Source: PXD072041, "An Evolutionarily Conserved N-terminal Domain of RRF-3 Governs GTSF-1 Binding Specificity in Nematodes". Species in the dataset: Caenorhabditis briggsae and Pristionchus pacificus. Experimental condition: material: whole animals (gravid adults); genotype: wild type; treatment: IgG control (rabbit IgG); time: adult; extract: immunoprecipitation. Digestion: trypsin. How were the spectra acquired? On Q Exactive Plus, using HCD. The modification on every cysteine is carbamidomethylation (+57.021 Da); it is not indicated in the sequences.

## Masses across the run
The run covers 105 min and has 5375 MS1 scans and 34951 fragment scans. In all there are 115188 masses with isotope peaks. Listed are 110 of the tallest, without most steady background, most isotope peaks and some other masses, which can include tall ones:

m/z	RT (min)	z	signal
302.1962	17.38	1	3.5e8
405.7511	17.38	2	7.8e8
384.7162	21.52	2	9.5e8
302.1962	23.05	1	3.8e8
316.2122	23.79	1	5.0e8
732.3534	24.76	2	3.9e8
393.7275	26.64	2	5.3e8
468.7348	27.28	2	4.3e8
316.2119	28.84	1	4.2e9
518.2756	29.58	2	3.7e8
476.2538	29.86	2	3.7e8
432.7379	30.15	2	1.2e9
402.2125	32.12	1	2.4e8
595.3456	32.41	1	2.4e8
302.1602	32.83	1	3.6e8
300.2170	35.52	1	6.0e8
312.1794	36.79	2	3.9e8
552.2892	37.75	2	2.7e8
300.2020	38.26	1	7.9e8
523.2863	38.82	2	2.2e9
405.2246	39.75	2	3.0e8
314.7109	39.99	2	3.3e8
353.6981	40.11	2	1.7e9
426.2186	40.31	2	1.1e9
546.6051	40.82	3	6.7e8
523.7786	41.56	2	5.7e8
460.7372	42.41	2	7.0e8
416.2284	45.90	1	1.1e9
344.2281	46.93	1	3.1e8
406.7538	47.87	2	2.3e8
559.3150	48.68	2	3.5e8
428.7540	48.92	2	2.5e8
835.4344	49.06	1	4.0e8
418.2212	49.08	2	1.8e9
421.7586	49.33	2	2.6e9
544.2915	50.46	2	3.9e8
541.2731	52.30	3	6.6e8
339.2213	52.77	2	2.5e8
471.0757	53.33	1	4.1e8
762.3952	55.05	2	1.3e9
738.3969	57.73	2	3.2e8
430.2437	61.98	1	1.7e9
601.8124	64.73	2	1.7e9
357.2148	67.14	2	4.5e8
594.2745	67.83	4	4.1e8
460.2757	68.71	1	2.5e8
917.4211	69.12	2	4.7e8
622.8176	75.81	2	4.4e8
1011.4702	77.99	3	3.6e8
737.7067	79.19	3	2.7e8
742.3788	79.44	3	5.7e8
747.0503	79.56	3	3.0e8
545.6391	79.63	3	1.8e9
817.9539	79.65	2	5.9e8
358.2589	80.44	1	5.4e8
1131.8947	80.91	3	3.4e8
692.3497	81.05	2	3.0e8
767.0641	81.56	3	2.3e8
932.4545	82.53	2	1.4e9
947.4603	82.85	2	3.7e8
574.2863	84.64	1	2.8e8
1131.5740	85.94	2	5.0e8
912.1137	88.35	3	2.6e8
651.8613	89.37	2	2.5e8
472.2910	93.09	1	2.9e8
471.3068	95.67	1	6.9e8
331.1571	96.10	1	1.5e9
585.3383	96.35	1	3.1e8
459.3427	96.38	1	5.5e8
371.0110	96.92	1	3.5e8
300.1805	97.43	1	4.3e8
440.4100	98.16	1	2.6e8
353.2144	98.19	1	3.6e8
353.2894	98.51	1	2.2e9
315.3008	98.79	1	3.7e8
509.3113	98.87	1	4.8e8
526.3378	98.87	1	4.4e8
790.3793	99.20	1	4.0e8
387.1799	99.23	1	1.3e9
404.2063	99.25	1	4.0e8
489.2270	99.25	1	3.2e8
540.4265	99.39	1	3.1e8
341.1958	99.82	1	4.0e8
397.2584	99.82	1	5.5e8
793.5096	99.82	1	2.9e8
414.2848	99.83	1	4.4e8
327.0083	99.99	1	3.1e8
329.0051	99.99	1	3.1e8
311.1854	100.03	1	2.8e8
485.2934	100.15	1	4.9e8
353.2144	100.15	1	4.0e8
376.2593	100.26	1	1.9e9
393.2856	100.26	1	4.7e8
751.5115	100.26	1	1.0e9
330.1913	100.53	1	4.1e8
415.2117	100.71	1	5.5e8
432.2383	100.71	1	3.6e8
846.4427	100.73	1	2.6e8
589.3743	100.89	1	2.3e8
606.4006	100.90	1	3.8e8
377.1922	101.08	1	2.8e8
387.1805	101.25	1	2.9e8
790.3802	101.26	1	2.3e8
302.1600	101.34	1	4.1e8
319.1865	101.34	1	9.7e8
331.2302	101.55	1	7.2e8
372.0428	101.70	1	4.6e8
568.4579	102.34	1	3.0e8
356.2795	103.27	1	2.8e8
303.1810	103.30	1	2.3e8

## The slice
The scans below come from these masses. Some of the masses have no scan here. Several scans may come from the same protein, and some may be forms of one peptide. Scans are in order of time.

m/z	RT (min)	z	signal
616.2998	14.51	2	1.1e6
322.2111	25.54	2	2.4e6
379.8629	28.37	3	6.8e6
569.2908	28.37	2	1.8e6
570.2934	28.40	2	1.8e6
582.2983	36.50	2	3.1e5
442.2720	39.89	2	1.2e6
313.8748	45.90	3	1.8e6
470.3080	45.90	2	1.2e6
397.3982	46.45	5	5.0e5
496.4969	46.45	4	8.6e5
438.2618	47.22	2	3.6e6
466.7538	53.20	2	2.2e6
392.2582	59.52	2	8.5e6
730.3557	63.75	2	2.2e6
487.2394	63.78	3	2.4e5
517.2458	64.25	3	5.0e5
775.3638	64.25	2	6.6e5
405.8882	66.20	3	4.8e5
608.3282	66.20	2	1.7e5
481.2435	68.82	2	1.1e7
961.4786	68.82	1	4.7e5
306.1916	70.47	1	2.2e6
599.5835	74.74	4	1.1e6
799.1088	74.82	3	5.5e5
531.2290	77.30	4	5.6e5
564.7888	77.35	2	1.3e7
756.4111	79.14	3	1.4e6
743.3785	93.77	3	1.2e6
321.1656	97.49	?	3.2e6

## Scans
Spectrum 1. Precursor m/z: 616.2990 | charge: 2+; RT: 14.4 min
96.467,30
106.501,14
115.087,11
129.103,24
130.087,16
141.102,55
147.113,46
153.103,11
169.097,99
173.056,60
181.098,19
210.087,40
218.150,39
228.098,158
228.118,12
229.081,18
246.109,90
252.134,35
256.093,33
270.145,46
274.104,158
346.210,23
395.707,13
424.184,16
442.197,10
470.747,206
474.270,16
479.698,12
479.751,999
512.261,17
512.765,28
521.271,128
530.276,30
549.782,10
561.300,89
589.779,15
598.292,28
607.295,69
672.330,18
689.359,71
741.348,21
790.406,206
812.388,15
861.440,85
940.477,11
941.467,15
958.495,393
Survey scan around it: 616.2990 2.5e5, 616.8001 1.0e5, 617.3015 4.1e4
Potential peptides:
1) DGTPATQSQQAK, high
Source protein: Cyc-1 (WBGene00203480, A0A2A6BNR9, Pristionchus pacificus)
Peak identities: y1 147.11 | y2 218.15 | y3 346.21 | y4 474.27 | y5 561.30 | y6 689.36 | y7 790.41 | y7++ 395.71 | y8 861.44 | y9 958.50 | y9++ 479.75 | y10++ 530.28 | b2 173.06 | b3 274.10 | b5 442.20 | y1-H2O 129.10 | y1-NH3 130.09 | y6-NH3 672.33 | y9-NH3 941.47 | y9-H2O++ 470.75 | y10-H2O++ 521.27 | y11-H2O++ 549.78 | b3-H2O 256.09 | b5-H2O 424.18 | a3 246.11 | prec-H2O++ 607.30 | int. PA-CO 141.10 | int. PA 169.10 | int. TPA-H2O 252.13 | int. TPA 270.15

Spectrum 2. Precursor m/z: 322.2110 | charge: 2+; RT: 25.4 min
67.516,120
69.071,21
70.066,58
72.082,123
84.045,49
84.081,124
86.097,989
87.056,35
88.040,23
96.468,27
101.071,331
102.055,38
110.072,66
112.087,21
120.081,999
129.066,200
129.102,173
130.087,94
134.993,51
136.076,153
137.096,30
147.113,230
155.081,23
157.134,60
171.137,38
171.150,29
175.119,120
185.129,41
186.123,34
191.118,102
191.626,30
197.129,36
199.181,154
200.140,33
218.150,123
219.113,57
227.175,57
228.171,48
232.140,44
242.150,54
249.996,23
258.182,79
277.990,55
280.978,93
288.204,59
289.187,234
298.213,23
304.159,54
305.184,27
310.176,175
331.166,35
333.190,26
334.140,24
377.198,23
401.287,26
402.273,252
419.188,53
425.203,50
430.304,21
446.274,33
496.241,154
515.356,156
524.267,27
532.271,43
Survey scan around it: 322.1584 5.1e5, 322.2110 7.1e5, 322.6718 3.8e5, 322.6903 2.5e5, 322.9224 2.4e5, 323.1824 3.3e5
Potential peptides:
1) GAIIAAK, medium
Source protein: Small ribosomal subunit protein uS5 (WBGene00106788, A0A454XPP7, Pristionchus pacificus), if the peptide is right
Peak identities: y1 147.11 | y2 218.15 | y3 289.19 | y4 402.27 | y5 515.36 | y5++ 258.18 | b2 129.07 | b3 242.15 | y1-H2O 129.10 | y1-NH3 130.09 | y2-H2O 200.14 | a2 101.07 | int. AI-CO 157.13 | int. AI 185.13 | int. II-CO 199.18 | int. II 227.18 | int. AII 298.21 | immonium K-NH3 84.08 | immonium L/I 86.10

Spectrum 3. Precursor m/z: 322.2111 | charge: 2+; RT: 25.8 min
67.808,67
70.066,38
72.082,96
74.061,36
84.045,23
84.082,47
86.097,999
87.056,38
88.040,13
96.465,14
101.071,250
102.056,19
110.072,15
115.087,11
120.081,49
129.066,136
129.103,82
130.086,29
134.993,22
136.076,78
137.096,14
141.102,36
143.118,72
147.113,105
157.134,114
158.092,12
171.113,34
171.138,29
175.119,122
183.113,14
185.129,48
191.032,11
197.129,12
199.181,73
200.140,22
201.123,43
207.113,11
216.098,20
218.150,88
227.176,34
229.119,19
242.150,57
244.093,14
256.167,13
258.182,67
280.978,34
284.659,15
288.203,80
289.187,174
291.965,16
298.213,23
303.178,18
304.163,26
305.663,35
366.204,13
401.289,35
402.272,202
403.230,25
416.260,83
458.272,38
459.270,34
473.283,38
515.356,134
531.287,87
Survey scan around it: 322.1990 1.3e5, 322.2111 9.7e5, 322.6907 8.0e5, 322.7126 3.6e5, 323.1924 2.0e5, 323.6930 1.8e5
Potential peptides:
1) GAIIAAK, medium
Source protein: Small ribosomal subunit protein uS5 (WBGene00106788, A0A454XPP7, Pristionchus pacificus), if the peptide is right
Peak identities: y1 147.11 | y2 218.15 | y3 289.19 | y4 402.27 | y5 515.36 | y5++ 258.18 | b2 129.07 | b3 242.15 | y1-H2O 129.10 | y1-NH3 130.09 | y2-H2O 200.14 | y2-NH3 201.12 | a2 101.07 | int. AI-CO 157.13 | int. AI 185.13 | int. II-CO 199.18 | int. II 227.18 | int. IAA 256.17 | int. AII 298.21 | immonium K-NH3 84.08 | immonium L/I 86.10

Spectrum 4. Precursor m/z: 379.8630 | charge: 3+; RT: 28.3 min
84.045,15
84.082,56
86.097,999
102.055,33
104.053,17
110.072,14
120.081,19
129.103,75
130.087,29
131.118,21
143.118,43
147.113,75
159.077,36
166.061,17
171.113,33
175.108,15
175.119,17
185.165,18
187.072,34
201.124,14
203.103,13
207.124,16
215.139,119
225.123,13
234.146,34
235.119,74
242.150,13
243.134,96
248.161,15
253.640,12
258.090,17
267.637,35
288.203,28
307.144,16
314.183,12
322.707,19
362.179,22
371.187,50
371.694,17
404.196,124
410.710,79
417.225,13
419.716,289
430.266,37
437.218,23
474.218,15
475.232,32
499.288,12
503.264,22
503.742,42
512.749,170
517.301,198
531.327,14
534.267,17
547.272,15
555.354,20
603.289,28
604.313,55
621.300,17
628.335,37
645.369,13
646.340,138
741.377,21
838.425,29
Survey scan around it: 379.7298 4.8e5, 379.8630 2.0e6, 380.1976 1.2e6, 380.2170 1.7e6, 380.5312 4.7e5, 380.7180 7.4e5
Potential peptides:
1) LGEPHTVPCK, high
Source protein: Small ribosomal subunit protein uS5 (WBGene00106788, A0A454XPP7, Pristionchus pacificus)
Peak identities: y1 147.11 | y2 307.14 | y3 404.20 | y4 503.26 | y5 604.31 | y6 741.38 | y6++ 371.19 | y7 838.43 | y7++ 419.72 | y9++ 512.75 | b2 171.11 | b5 534.27 | b5++ 267.64 | y1-H2O 129.10 | y1-NH3 130.09 | y7-H2O++ 410.71 | y8-H2O++ 475.23 | y9-H2O++ 503.74 | a2 143.12 | int. GE-CO 159.08 | int. GE 187.07 | int. TV 201.12 | int. PH-CO 207.12 | int. PH 235.12 | int. PC 258.09 | immonium E-H2O 84.05 | immonium K-NH3 84.08 | immonium L/I 86.10 | immonium E 102.06 | immonium H 110.07

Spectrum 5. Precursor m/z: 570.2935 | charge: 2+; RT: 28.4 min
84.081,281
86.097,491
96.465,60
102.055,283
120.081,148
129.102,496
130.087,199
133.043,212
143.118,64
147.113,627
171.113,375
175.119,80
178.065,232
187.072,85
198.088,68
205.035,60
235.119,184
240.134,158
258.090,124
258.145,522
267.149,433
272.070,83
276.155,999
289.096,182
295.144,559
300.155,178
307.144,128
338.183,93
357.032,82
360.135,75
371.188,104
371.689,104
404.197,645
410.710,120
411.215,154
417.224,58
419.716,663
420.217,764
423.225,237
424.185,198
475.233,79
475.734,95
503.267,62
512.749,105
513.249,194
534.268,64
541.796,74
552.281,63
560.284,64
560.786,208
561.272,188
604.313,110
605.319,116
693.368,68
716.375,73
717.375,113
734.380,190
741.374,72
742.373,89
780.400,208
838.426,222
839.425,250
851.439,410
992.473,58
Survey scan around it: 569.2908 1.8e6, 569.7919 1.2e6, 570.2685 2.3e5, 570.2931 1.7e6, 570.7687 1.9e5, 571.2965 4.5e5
Potential peptides:
1) LGEPHTVPCK picked at isotope +2, high
Source protein: Small ribosomal subunit protein uS5 (WBGene00106788, A0A454XPP7, Pristionchus pacificus)
Peak identities: y1 147.11 | y2 307.14 | y3 404.20 | y4 503.27 | y5 604.31 | y6 741.37 | y6++ 371.19 | y7 838.43 | y7++ 419.72 | y9++ 512.75 | b2 171.11 | b3 300.16 | b5 534.27 | b7 734.38 | y1-H2O 129.10 | y1-NH3 130.09 | y7-H2O++ 410.71 | y8-H2O++ 475.23 | b7-H2O 716.38 | a2 143.12 | prec-H2O++ 560.28 | int. HTV 338.18 | immonium K-NH3 84.08 | immonium L/I 86.10 | immonium E 102.06 | immonium C(cam) 133.04 | y6++ isotope 371.69 | y7-H2O++ isotope 411.22 | y7++ isotope 420.22 | y8-H2O++ isotope 475.73 | y9++ isotope 513.25 | prec-H2O++ isotope 560.79 | y5 isotope 605.32 | b7-H2O isotope 717.38 | y6 isotope 742.37 | y7 isotope 839.43

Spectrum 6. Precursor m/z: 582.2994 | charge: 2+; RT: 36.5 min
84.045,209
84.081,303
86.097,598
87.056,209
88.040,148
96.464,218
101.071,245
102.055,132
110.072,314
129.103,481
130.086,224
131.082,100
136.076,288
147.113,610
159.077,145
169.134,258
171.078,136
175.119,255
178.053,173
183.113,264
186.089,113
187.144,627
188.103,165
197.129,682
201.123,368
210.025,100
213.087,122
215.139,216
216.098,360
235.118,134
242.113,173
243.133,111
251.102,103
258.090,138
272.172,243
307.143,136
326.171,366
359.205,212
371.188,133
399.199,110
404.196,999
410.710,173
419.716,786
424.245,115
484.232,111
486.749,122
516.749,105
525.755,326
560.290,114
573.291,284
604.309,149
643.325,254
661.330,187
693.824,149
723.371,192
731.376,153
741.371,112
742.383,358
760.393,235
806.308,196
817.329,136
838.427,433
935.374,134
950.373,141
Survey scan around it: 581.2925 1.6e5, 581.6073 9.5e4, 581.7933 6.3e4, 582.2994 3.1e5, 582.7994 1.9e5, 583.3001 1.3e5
Relative to scan 4, this peptide measures about 26.02 Da heavier. Shared peaks include scan 4's y1, y2, y3, y5, y6, y6++, y7 and y7++. Shifted by that mass: that scan's b2 to 197.13, b5 to 560.29.
Potential peptides:
1) (+26.02)-LGEPHTVPCK, medium
Source protein: Small ribosomal subunit protein uS5 (WBGene00106788, A0A454XPP7, Pristionchus pacificus), if the peptide is right
Peak identities: y1 147.11 | y2 307.14 | y3 404.20 | y5 604.31 | y6 741.37 | y6++ 371.19 | y7 838.43 | y7++ 419.72 | y8++ 484.23 | b2 197.13 | b3 326.17 | b5 560.29 | b6 661.33 | b7 760.39 | y1-H2O 129.10 | y1-NH3 130.09 | y6-H2O 723.37 | y7-H2O++ 410.71 | b6-H2O 643.33 | b7-H2O 742.38 | a2 169.13 | prec-H2O++ 573.29 | int. TV-H2O 183.11 | int. TV 201.12 | int. PH 235.12 | int. PC 258.09 | immonium E-H2O 84.05 | immonium K-NH3 84.08 | immonium L/I 86.10 | immonium E 102.06 | immonium H 110.07

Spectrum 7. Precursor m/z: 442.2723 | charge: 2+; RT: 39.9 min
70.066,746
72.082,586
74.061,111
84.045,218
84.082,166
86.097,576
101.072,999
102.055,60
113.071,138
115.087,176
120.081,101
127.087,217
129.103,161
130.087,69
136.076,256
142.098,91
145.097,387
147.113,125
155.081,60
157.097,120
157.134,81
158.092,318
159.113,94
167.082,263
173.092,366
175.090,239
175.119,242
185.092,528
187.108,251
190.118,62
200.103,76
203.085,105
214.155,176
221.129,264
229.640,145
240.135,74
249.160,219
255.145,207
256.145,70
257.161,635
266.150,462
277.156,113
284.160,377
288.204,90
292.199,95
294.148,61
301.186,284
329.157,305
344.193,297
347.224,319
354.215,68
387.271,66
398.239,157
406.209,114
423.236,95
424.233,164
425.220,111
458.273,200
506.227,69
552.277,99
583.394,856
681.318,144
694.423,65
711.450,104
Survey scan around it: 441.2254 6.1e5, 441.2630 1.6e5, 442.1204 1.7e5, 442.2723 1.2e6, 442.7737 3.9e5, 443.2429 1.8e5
Potential peptides:
1) TAQPVVLR, high
Source protein: Rme-8 (WBGene00277781, A0A2A6CCM0, Pristionchus pacificus)
Peak identities: y1 175.12 | y2 288.20 | y3 387.27 | y5 583.39 | y5++ 292.20 | y6 711.45 | b2 173.09 | y1-NH3 158.09 | y6-NH3 694.42 | b2-H2O 155.08 | a1 74.06 | a2 145.10 | immonium P 70.07 | immonium V 72.08 | immonium Q-NH3 84.05 | immonium L/I 86.10 | immonium Q 101.07

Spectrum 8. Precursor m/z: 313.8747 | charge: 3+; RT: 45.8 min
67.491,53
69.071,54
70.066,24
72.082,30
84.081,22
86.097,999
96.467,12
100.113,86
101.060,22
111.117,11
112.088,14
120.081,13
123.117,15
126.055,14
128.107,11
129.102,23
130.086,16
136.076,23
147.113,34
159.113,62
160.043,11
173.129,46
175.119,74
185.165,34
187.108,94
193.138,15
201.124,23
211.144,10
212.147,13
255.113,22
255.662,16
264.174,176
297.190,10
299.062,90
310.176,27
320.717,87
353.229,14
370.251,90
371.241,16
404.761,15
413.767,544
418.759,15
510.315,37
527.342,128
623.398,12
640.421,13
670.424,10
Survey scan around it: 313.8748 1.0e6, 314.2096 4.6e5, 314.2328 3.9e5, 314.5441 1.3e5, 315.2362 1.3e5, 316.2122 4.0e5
Potential peptides:
1) ISVIPVRR, high
Source protein: Small ribosomal subunit protein uS5 (WBGene00106788, A0A454XPP7, Pristionchus pacificus)
Peak identities: y1 175.12 | y4 527.34 | y4++ 264.17 | y5 640.42 | y5++ 320.72 | y6++ 370.25 | y7++ 413.77 | b2 201.12 | y4-NH3 510.32 | y4-NH3++ 255.66 | y5-NH3 623.40 | y7-H2O++ 404.76 | a2 173.13 | int. SV-CO 159.11 | int. SV 187.11 | int. IP 211.14 | int. PVR 353.23 | immonium P 70.07 | immonium V 72.08 | immonium L/I 86.10 | immonium R-NH3 112.09

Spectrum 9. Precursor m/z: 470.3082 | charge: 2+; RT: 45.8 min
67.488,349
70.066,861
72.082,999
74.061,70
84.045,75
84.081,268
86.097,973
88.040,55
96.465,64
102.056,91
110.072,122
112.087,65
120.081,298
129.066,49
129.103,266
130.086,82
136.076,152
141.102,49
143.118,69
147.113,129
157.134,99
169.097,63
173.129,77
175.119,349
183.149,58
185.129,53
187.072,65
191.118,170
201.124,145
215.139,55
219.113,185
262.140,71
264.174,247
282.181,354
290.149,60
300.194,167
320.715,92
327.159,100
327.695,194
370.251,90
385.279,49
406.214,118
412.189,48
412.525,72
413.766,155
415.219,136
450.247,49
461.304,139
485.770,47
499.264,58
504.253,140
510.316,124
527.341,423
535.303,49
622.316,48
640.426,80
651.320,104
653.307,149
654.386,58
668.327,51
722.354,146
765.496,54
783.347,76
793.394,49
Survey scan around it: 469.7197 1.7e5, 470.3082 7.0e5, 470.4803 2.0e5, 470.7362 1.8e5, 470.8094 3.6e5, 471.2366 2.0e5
The same neutral mass as scan 8, at another charge and at about the same time. Shared peaks include scan 8's b2, y1, y4, y4++, y5, y5++, y6++ and y7++.
Potential peptides:
1) ISVIPVRR, fairly high
Source protein: Small ribosomal subunit protein uS5 (WBGene00106788, A0A454XPP7, Pristionchus pacificus)
Peak identities: y1 175.12 | y4 527.34 | y4++ 264.17 | y5 640.43 | y5++ 320.72 | y6++ 370.25 | y7++ 413.77 | b2 201.12 | b3 300.19 | b7 765.50 | y4-NH3 510.32 | b3-H2O 282.18 | a2 173.13 | prec-H2O++ 461.30 | immonium P 70.07 | immonium V 72.08 | immonium L/I 86.10 | immonium R-NH3 112.09

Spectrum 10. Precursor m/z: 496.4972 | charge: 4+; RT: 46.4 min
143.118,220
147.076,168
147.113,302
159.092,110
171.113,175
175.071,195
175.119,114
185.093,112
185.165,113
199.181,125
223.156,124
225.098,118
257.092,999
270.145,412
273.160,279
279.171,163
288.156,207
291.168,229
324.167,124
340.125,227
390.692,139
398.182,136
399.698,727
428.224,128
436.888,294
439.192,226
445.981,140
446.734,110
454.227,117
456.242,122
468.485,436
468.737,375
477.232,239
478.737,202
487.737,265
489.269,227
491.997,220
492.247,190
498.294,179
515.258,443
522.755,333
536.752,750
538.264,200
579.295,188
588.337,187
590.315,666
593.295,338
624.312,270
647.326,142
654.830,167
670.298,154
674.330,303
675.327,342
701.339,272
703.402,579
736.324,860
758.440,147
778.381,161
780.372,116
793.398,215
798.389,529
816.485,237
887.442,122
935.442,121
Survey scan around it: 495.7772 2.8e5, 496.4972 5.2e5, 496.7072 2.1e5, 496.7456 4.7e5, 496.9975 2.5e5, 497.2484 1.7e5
Potential peptides:
1) SDHVVHPYHLPWSHSGK, high
Source protein: Cyc-1 (WBGene00203480, A0A2A6BNR9, Pristionchus pacificus)
Peak identities: y1 147.11 | y3 291.17 | y4 428.22 | y5 515.26 | y6 701.34 | y7 798.39 | y7++ 399.70 | y8++ 456.24 | y11++ 654.83 | y11+++ 436.89 | y15++++ 445.98 | b3 340.13 | b4 439.19 | b5 538.26 | b6 675.33 | b8 935.44 | b9++ 536.75 | b10++ 593.30 | b13++ 778.38 | y3-H2O 273.16 | y7-H2O 780.37 | y7-H2O++ 390.69 | a2 175.07 | a6 647.33 | prec-H2O++++ 492.00 | prec-NH3++++ 492.25 | int. SH 225.10 | int. HPY 398.18 | immonium W 159.09

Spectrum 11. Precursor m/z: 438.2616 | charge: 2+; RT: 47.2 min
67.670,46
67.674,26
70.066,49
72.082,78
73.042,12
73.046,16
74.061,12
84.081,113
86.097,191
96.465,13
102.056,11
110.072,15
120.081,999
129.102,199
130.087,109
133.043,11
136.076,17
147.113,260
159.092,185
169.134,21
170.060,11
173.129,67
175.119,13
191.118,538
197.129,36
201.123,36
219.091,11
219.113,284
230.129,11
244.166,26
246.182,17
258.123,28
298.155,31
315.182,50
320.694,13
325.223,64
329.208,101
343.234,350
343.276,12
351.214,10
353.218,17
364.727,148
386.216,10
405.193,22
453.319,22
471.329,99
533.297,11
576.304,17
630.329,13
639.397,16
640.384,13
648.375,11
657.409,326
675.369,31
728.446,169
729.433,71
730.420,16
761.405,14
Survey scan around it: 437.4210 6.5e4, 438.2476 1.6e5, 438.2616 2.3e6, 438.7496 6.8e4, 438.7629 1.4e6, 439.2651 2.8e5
Potential peptides:
1) FAWKPVK, high
Source protein: Cyc-1 (WBGene00203480, A0A2A6BNR9, Pristionchus pacificus)
Peak identities: y1 147.11 | y2 246.18 | y3 343.23 | y4 471.33 | y5 657.41 | y5++ 329.21 | y6 728.45 | y6++ 364.73 | b2 219.11 | b3 405.19 | y1-H2O 129.10 | y1-NH3 130.09 | y3-H2O 325.22 | y4-H2O 453.32 | y5-NH3 640.38 | y5-NH3++ 320.69 | a2 191.12 | int. PV-CO 169.13 | int. PV 197.13 | int. AW-CO 230.13 | int. AW 258.12 | int. WK 315.18 | int. AWK 386.22 | immonium P 70.07 | immonium V 72.08 | immonium K-NH3 84.08 | immonium F 120.08 | immonium W 159.09

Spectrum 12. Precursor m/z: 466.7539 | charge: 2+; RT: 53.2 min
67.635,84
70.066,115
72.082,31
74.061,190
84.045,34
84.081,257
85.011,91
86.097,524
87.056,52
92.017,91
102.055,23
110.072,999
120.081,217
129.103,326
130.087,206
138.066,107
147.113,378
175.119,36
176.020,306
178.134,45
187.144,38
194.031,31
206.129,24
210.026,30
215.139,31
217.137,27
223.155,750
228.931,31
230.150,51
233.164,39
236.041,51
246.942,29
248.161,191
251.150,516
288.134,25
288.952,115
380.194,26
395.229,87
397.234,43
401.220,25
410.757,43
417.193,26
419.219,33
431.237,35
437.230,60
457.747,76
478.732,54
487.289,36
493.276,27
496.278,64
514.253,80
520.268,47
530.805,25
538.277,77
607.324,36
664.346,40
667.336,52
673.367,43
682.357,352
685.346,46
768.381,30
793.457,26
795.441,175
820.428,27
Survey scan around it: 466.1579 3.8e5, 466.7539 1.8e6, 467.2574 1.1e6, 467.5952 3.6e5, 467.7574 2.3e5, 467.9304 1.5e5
Potential peptides:
1) HIWTFTK, high
Source protein: Cyc-1 (WBGene00203480, A0A2A6BNR9, Pristionchus pacificus)
Peak identities: y1 147.11 | y2 248.16 | y3 395.23 | y4 496.28 | y5 682.36 | y6 795.44 | b2 251.15 | b3 437.23 | b4 538.28 | b5 685.35 | y1-H2O 129.10 | y1-NH3 130.09 | y2-H2O 230.15 | y5-H2O 664.35 | b3-H2O 419.22 | b4-H2O 520.27 | b5-H2O 667.34 | b6-H2O 768.38 | a2 223.16 | prec-H2O++ 457.75 | int. WT 288.13 | int. IWT 401.22 | immonium T 74.06 | immonium K-NH3 84.08 | immonium L/I 86.10 | immonium H 110.07 | immonium F 120.08
Probable co-eluting peptide: HLEINPDHAIIK (3+, m/z 467.26): b3 380.19 | b4 493.28 | b5 607.32 | y7 793.46

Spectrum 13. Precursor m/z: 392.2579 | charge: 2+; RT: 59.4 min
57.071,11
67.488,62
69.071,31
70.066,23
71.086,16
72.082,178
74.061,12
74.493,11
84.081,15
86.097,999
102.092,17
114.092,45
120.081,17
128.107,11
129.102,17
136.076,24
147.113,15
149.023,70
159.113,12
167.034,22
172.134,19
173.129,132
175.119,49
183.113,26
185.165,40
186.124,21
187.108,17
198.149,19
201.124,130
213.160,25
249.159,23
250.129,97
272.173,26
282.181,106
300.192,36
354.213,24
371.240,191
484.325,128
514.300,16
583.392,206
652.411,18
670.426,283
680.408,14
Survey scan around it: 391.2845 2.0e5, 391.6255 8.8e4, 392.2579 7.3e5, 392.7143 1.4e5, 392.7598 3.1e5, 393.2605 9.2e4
Compared with scan 9, the neutral mass is about 156.10 Da lighter. The peaks in common include scan 9's b2, b3 and y1. Shifted by that mass: that scan's y4 to 371.24 (y3 here), y5 to 484.33 (y4 here).
Potential peptides:
1) ISVIPVR, high
Source protein: Small ribosomal subunit protein uS5 (WBGene00106788, A0A454XPP7, Pristionchus pacificus)
Peak identities: y1 175.12 | y3 371.24 | y4 484.33 | y5 583.39 | y6 670.43 | b2 201.12 | b3 300.19 | y3-NH3 354.21 | y6-H2O 652.41 | b2-H2O 183.11 | b3-H2O 282.18 | a2 173.13 | int. SV-CO 159.11 | int. VI-CO 185.17 | int. SV 187.11 | int. VI 213.16 | immonium P 70.07 | immonium V 72.08 | immonium L/I 86.10

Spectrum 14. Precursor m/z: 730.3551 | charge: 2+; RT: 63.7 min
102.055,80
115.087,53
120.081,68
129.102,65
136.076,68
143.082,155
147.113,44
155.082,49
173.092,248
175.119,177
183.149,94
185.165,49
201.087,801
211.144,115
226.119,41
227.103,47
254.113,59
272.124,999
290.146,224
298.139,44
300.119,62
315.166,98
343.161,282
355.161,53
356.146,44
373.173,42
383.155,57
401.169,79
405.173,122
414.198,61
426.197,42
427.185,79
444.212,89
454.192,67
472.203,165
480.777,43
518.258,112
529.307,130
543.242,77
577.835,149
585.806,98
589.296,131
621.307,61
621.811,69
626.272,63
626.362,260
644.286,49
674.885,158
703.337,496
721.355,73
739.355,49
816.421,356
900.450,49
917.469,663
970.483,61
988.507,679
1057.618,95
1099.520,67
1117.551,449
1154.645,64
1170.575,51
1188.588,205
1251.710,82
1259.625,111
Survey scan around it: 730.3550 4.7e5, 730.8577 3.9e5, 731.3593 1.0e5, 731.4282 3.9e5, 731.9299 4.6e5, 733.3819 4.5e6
Potential peptides:
1) AEAAEATINALDDR, high
Source protein: Cyc-1 (WBGene00203480, A0A2A6BNR9, Pristionchus pacificus)
Peak identities: y1 175.12 | y2 290.15 | y3 405.17 | y4 518.26 | y5 589.30 | y6 703.34 | y7 816.42 | y8 917.47 | y9 988.51 | y10 1117.55 | y11 1188.59 | y12 1259.63 | b2 201.09 | b3 272.12 | b4 343.16 | b5 472.20 | b6 543.24 | b7 644.29 | b12 1170.58 | y8-NH3 900.45 | y12-H2O++ 621.31 | b3-H2O 254.11 | b5-H2O 454.19 | b7-H2O 626.27 | a2 173.09 | a4 315.17 | a5 444.21 | prec-H2O++ 721.36 | int. AA-CO 115.09 | int. AA 143.08 | int. AEAT 373.17 | int. EAAE 401.17 | int. NALD 414.20 | immonium E 102.06 | y12-H2O++ isotope 621.81

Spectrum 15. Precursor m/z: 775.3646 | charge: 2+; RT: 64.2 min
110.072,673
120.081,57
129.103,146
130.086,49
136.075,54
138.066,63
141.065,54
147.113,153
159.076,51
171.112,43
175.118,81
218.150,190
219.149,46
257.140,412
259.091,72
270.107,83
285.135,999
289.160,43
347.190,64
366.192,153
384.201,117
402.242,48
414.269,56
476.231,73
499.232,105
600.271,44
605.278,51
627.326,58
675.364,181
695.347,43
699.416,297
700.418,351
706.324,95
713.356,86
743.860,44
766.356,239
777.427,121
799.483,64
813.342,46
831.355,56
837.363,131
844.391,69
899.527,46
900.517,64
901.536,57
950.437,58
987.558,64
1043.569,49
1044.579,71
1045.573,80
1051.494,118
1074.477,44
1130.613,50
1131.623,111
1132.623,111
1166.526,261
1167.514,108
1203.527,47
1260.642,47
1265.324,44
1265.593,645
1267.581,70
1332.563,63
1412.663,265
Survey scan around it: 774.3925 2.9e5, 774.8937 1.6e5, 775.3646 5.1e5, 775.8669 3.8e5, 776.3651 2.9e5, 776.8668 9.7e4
Potential peptides:
1) HFVDTIMTEEEAK, high
Source protein: Cyc-1 (WBGene00203480, A0A2A6BNR9, Pristionchus pacificus)
Peak identities: y1 147.11 | y2 218.15 | y3 347.19 | y4 476.23 | y5 605.28 | y6 706.32 | y7 837.36 | y8 950.44 | y9 1051.49 | y10 1166.53 | y11 1265.59 | y12 1412.66 | b2 285.14 | b3 384.20 | b4 499.23 | b5 600.27 | b6 713.36 | b7 844.39 | b9 1074.48 | b10 1203.53 | b11 1332.56 | y1-H2O 129.10 | y1-NH3 130.09 | b3-H2O 366.19 | b6-H2O 695.35 | a2 257.14 | prec-H2O++ 766.36 | int. EE 259.09 | immonium H 110.07 | immonium F 120.08

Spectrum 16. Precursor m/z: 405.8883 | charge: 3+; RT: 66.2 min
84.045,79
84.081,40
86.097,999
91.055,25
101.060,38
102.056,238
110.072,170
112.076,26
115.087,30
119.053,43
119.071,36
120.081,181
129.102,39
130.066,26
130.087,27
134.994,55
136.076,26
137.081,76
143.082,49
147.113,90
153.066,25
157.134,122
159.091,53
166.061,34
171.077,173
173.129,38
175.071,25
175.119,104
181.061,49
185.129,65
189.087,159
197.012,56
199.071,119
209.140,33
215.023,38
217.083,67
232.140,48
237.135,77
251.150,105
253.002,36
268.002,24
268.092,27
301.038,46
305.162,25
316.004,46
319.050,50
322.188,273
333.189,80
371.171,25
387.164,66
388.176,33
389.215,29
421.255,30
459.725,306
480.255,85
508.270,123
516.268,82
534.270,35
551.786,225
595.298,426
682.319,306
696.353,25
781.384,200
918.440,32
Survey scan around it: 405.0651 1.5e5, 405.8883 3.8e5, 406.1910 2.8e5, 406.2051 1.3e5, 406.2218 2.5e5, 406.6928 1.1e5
Potential peptides:
1) IALHVSDFTGR, high
Source protein: Rme-8 (WBGene00277781, A0A2A6CCM0, Pristionchus pacificus)
Peak identities: y1 175.12 | y2 232.14 | y3 333.19 | y4 480.26 | y6 682.32 | y7 781.38 | y8 918.44 | y8++ 459.73 | y9++ 516.27 | y10++ 551.79 | b2 185.13 | a2 157.13 | int. HV-CO 209.14 | int. HV 237.14 | int. LH 251.15 | int. ALH 322.19 | int. ALHV 421.26 | immonium L/I 86.10 | immonium H 110.07 | immonium F 120.08

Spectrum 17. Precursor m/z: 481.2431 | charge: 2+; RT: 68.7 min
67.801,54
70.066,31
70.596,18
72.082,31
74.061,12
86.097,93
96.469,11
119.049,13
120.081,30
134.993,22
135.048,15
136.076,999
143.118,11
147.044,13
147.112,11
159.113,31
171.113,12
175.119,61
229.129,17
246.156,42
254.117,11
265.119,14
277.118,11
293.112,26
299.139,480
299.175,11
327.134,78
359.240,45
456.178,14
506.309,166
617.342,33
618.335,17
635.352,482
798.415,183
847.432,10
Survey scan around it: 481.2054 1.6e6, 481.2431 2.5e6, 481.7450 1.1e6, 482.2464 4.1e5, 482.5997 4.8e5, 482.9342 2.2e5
Potential peptides:
1) YYEFLAR, high
Source protein: Small ribosomal subunit protein uS5 (WBGene00106788, A0A454XPP7, Pristionchus pacificus)
Peak identities: y1 175.12 | y2 246.16 | y3 359.24 | y4 506.31 | y5 635.35 | y6 798.42 | b2 327.13 | b3 456.18 | y2-NH3 229.13 | y5-H2O 617.34 | a2 299.14 | int. YE-CO 265.12 | int. EF 277.12 | int. YE 293.11 | immonium L/I 86.10 | immonium F 120.08 | immonium Y 136.08

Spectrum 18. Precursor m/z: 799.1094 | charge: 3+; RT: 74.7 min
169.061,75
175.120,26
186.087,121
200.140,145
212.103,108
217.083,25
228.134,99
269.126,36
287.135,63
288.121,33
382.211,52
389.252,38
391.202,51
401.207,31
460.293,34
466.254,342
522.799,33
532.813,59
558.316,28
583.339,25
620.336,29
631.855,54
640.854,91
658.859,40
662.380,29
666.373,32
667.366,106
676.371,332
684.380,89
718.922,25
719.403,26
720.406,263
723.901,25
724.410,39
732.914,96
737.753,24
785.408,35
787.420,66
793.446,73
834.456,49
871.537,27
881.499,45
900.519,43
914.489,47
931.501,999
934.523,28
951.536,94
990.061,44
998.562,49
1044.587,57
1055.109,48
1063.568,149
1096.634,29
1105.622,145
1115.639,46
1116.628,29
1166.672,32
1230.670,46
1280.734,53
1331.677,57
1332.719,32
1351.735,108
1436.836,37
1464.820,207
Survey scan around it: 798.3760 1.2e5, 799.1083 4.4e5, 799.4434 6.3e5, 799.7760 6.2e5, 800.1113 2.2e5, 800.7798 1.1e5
Potential peptides:
1) GQTIQRPGILTDALPNPYANKK, high
Source protein: Cyc-1 (WBGene00203480, A0A2A6BNR9, Pristionchus pacificus)
Peak identities: y3 389.25 | y4 460.29 | y6 720.41 | y7 834.46 | y8 931.50 | y8++ 466.25 | y9 1044.59 | y9++ 522.80 | y10++ 558.32 | y17++ 934.52 | y18++ 998.56 | y20++ 1105.62 | b2 186.09 | b3 287.14 | b6 684.38 | b9 951.54 | b10++ 532.81 | b11++ 583.34 | b12++ 640.85 | b13 1351.74 | b13++ 676.37 | b14 1464.82 | b14++ 732.91 | b2-NH3 169.06 | b3-H2O 269.13 | b4-H2O 382.21 | b6-H2O 666.37 | b12-H2O++ 631.86 | b13-H2O++ 667.37 | b14-H2O++ 723.90 | int. PN 212.10 | int. TD 217.08 | int. TDA 288.12 | int. LTDA 401.21

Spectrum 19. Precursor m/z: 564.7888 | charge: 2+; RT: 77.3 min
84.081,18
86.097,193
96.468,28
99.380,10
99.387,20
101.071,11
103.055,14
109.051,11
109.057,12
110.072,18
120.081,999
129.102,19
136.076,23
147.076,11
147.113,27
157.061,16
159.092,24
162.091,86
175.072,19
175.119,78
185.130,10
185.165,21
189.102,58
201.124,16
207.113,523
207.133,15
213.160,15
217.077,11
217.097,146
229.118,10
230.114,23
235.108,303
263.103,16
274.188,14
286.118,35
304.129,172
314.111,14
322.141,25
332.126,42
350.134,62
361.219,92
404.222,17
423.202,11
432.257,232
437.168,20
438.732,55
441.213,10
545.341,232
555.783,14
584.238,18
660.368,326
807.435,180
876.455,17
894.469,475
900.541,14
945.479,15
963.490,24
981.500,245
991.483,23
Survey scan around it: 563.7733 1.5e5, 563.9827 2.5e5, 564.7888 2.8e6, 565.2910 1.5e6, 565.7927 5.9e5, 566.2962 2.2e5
Potential peptides:
1) FSSFDIASVR, high
Source protein: Cyc-1 (WBGene00203480, A0A2A6BNR9, Pristionchus pacificus)
Peak identities: y1 175.12 | y2 274.19 | y3 361.22 | y4 432.26 | y5 545.34 | y6 660.37 | y7 807.44 | y7++ 404.22 | y8 894.47 | y9 981.50 | b2 235.11 | b3 322.14 | b5 584.24 | y8-H2O 876.46 | y8-H2O++ 438.73 | y9-H2O 963.49 | b2-H2O 217.10 | b3-H2O 304.13 | a2 207.11 | prec-H2O++ 555.78 | int. SS-CO 147.08 | int. SS-H2O 157.06 | int. SS 175.07 | int. IA 185.13 | int. DI-CO 201.12 | int. DI 229.12 | int. FD 263.10 | int. SFD-H2O 332.13 | int. SFD 350.13 | int. SSFD 437.17 | immonium L/I 86.10 | immonium F 120.08

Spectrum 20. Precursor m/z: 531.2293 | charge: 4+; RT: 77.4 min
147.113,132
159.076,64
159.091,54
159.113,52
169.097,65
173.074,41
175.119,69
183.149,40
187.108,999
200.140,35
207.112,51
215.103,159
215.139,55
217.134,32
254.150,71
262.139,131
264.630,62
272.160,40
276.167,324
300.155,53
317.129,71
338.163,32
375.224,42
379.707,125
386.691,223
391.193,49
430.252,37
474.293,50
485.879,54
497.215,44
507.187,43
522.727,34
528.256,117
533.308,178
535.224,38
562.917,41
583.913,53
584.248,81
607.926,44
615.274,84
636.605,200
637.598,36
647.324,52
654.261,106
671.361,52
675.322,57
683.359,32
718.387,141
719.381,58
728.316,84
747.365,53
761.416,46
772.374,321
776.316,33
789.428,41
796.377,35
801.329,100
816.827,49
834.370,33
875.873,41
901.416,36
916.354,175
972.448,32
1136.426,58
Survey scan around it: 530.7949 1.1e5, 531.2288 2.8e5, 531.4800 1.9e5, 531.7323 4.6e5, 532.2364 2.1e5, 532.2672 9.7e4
Potential peptides:
1) DVSAFM(+15.99)HWCAEPFHDTR, high
Source protein: Cyc-1 (WBGene00203480, A0A2A6BNR9, Pristionchus pacificus)
Peak identities: y1 175.12 | y2 276.17 | y3 391.19 | y4 528.26 | y4++ 264.63 | y5 675.32 | y5++ 338.16 | y6 772.37 | y6++ 386.69 | y7 901.42 | y8 972.45 | y11++ 728.32 | y11+++ 485.88 | y13+++ 583.91 | y15+++ 636.61 | b2 215.10 | a2 187.11 | int. SA 159.08 | int. PFHD 497.22 | immonium W 159.09 | y13+++ isotope 584.25

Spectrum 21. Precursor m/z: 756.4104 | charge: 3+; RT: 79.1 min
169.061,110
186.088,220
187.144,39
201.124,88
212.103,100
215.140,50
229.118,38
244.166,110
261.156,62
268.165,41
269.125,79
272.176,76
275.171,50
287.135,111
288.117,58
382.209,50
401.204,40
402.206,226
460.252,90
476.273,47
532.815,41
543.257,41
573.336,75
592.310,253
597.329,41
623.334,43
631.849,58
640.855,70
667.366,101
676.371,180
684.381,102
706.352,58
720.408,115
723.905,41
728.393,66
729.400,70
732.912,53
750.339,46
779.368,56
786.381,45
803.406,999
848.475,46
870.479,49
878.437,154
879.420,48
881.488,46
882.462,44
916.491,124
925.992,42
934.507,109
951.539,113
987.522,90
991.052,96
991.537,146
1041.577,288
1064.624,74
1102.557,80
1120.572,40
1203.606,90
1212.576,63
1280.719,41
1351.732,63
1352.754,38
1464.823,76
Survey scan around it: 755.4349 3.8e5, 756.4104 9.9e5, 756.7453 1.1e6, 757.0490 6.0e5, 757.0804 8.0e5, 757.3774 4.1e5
Compared with scan 18, the neutral mass is about 128.10 Da lighter. Recurring here: scan 18's b6, b9, b10++, b12++, b13, b13++, b14 and b14++. Moved by the same mass, divided by the ion's charge: that scan's y3 to 261.16 (y2 here), y6 to 592.31 (y5 here), y7 to 706.35 (y6 here), y8 to 803.41 (y7 here), y8++ to 402.21 (y7++ here).
Potential peptides:
1) GQTIQRPGILTDALPNPYANK, high
Source protein: Cyc-1 (WBGene00203480, A0A2A6BNR9, Pristionchus pacificus)
Peak identities: y2 261.16 | y5 592.31 | y6 706.35 | y7 803.41 | y7++ 402.21 | y8 916.49 | y9 987.52 | y10 1102.56 | y11 1203.61 | y16++ 870.48 | y17++ 934.51 | y18++ 991.05 | y19++ 1041.58 | b2 186.09 | b3 287.14 | b6 684.38 | b9 951.54 | b9++ 476.27 | b10 1064.62 | b10++ 532.82 | b12++ 640.86 | b13 1351.73 | b13++ 676.37 | b14 1464.82 | b14++ 732.91 | y7-NH3 786.38 | y17-NH3++ 925.99 | b2-NH3 169.06 | b3-H2O 269.13 | b4-H2O 382.21 | b12-H2O++ 631.85 | b14-H2O++ 723.91 | int. TI-CO 187.14 | int. PN 212.10 | int. TI 215.14 | int. PGI 268.17 | int. LTDA 401.20 | int. PNPYA 543.26 | int. PGILTD 597.33

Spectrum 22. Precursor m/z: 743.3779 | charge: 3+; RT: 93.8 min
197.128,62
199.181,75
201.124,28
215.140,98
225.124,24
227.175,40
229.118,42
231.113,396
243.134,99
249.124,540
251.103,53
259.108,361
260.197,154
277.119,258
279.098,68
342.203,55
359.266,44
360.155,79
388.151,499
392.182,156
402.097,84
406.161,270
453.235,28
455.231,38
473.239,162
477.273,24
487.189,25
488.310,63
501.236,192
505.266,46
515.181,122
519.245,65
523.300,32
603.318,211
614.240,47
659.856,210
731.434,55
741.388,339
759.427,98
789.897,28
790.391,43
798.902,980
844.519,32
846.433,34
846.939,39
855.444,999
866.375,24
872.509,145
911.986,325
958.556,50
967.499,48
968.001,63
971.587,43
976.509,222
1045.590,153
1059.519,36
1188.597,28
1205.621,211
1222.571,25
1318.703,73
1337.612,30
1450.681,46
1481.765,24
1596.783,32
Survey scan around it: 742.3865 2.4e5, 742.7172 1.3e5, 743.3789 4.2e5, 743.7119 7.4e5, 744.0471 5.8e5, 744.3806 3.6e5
Potential peptides:
1) EFEIIDYLCSNLKDEVLK, high
Source protein: Small ribosomal subunit protein uS5 (WBGene00106788, A0A454XPP7, Pristionchus pacificus)
Peak identities: y2 260.20 | y3 359.27 | y4 488.31 | y6 731.43 | y7 844.52 | y8 958.56 | y9 1045.59 | y9++ 523.30 | y10 1205.62 | y10++ 603.32 | y11 1318.70 | y11++ 659.86 | y12 1481.77 | y12++ 741.39 | y13 1596.78 | y13++ 798.90 | y14++ 855.44 | y15++ 911.99 | y16++ 976.51 | b2 277.12 | b3 406.16 | b4 519.25 | y10-NH3 1188.60 | y13-H2O++ 789.90 | y13-NH3++ 790.39 | y14-H2O++ 846.43 | y16-H2O++ 967.50 | y16-NH3++ 968.00 | b2-H2O 259.11 | b3-H2O 388.15 | b4-H2O 501.24 | a2 249.12 | int. II-CO 199.18 | int. ID-CO 201.12 | int. EI-CO 215.14 | int. EI-H2O 225.12 | int. II 227.18 | int. ID 229.12 | int. EI 243.13 | int. DY-CO 251.10 | int. DY 279.10 | int. IID 342.20 | int. IDY 392.18 | int. IIDY 505.27 | y14-H2O++ isotope 846.94

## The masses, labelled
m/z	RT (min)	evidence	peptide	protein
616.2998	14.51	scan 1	DGTPATQSQQAK	Cyc-1 (A0A2A6BNR9)
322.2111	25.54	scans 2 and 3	GAIIAAK (uncertain)	Small ribosomal subunit protein uS5 (A0A454XPP7), if the peptide is right
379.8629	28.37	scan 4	LGEPHTVPCK	Small ribosomal subunit protein uS5 (A0A454XPP7)
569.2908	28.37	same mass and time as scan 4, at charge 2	LGEPHTVPCK	Small ribosomal subunit protein uS5 (A0A454XPP7)
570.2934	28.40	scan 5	LGEPHTVPCK picked at isotope +2	Small ribosomal subunit protein uS5 (A0A454XPP7)
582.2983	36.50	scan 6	(+26.02)-LGEPHTVPCK (uncertain)	Small ribosomal subunit protein uS5 (A0A454XPP7), if the peptide is right
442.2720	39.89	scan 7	TAQPVVLR	Rme-8 (A0A2A6CCM0)
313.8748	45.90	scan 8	ISVIPVRR	Small ribosomal subunit protein uS5 (A0A454XPP7)
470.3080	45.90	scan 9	ISVIPVRR	Small ribosomal subunit protein uS5 (A0A454XPP7)
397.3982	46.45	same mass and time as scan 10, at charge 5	SDHVVHPYHLPWSHSGK	Cyc-1 (A0A2A6BNR9)
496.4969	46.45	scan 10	SDHVVHPYHLPWSHSGK	Cyc-1 (A0A2A6BNR9)
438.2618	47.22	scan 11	FAWKPVK	Cyc-1 (A0A2A6BNR9)
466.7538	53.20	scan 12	HIWTFTK	Cyc-1 (A0A2A6BNR9)
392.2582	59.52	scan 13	ISVIPVR	Small ribosomal subunit protein uS5 (A0A454XPP7)
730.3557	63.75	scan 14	AEAAEATINALDDR	Cyc-1 (A0A2A6BNR9)
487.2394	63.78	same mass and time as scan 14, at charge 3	AEAAEATINALDDR	Cyc-1 (A0A2A6BNR9)
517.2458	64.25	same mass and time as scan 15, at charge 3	HFVDTIMTEEEAK	Cyc-1 (A0A2A6BNR9)
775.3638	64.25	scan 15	HFVDTIMTEEEAK	Cyc-1 (A0A2A6BNR9)
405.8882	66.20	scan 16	IALHVSDFTGR	Rme-8 (A0A2A6CCM0)
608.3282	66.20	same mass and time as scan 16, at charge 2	IALHVSDFTGR	Rme-8 (A0A2A6CCM0)
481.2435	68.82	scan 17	YYEFLAR	Small ribosomal subunit protein uS5 (A0A454XPP7)
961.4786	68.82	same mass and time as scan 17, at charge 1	YYEFLAR	Small ribosomal subunit protein uS5 (A0A454XPP7)
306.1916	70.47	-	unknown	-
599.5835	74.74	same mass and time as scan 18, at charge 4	GQTIQRPGILTDALPNPYANKK	Cyc-1 (A0A2A6BNR9)
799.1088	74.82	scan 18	GQTIQRPGILTDALPNPYANKK	Cyc-1 (A0A2A6BNR9)
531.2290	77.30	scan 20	DVSAFM(+15.99)HWCAEPFHDTR	Cyc-1 (A0A2A6BNR9)
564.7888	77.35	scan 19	FSSFDIASVR	Cyc-1 (A0A2A6BNR9)
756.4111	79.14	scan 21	GQTIQRPGILTDALPNPYANK	Cyc-1 (A0A2A6BNR9)
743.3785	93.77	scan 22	EFEIIDYLCSNLKDEVLK	Small ribosomal subunit protein uS5 (A0A454XPP7)
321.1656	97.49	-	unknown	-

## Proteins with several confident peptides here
- Scans 1, 10, 11, 12, 14, 15, 18, 19, 20 and 21: 10 peptides of Cyc-1 (WBGene00203480, A0A2A6BNR9, Pristionchus pacificus). These scans cover residues 38-64, 87-135, 209-237, 261-267 and 271-277 of its 285 residues.
- Scans 4, 5, 8, 9, 13, 17 and 22: 5 peptides of Small ribosomal subunit protein uS5 (WBGene00106788, A0A454XPP7, Pristionchus pacificus). These scans cover residues 89-106, 158-165, 172-181 and 267-273 of its 274 residues. Scans 2, 3 and 6 may belong here too.
- Scans 7 and 16: 2 peptides of Rme-8 (WBGene00277781, A0A2A6CCM0, Pristionchus pacificus). These scans cover residues 739-746 and 1243-1253 of its 1460 residues.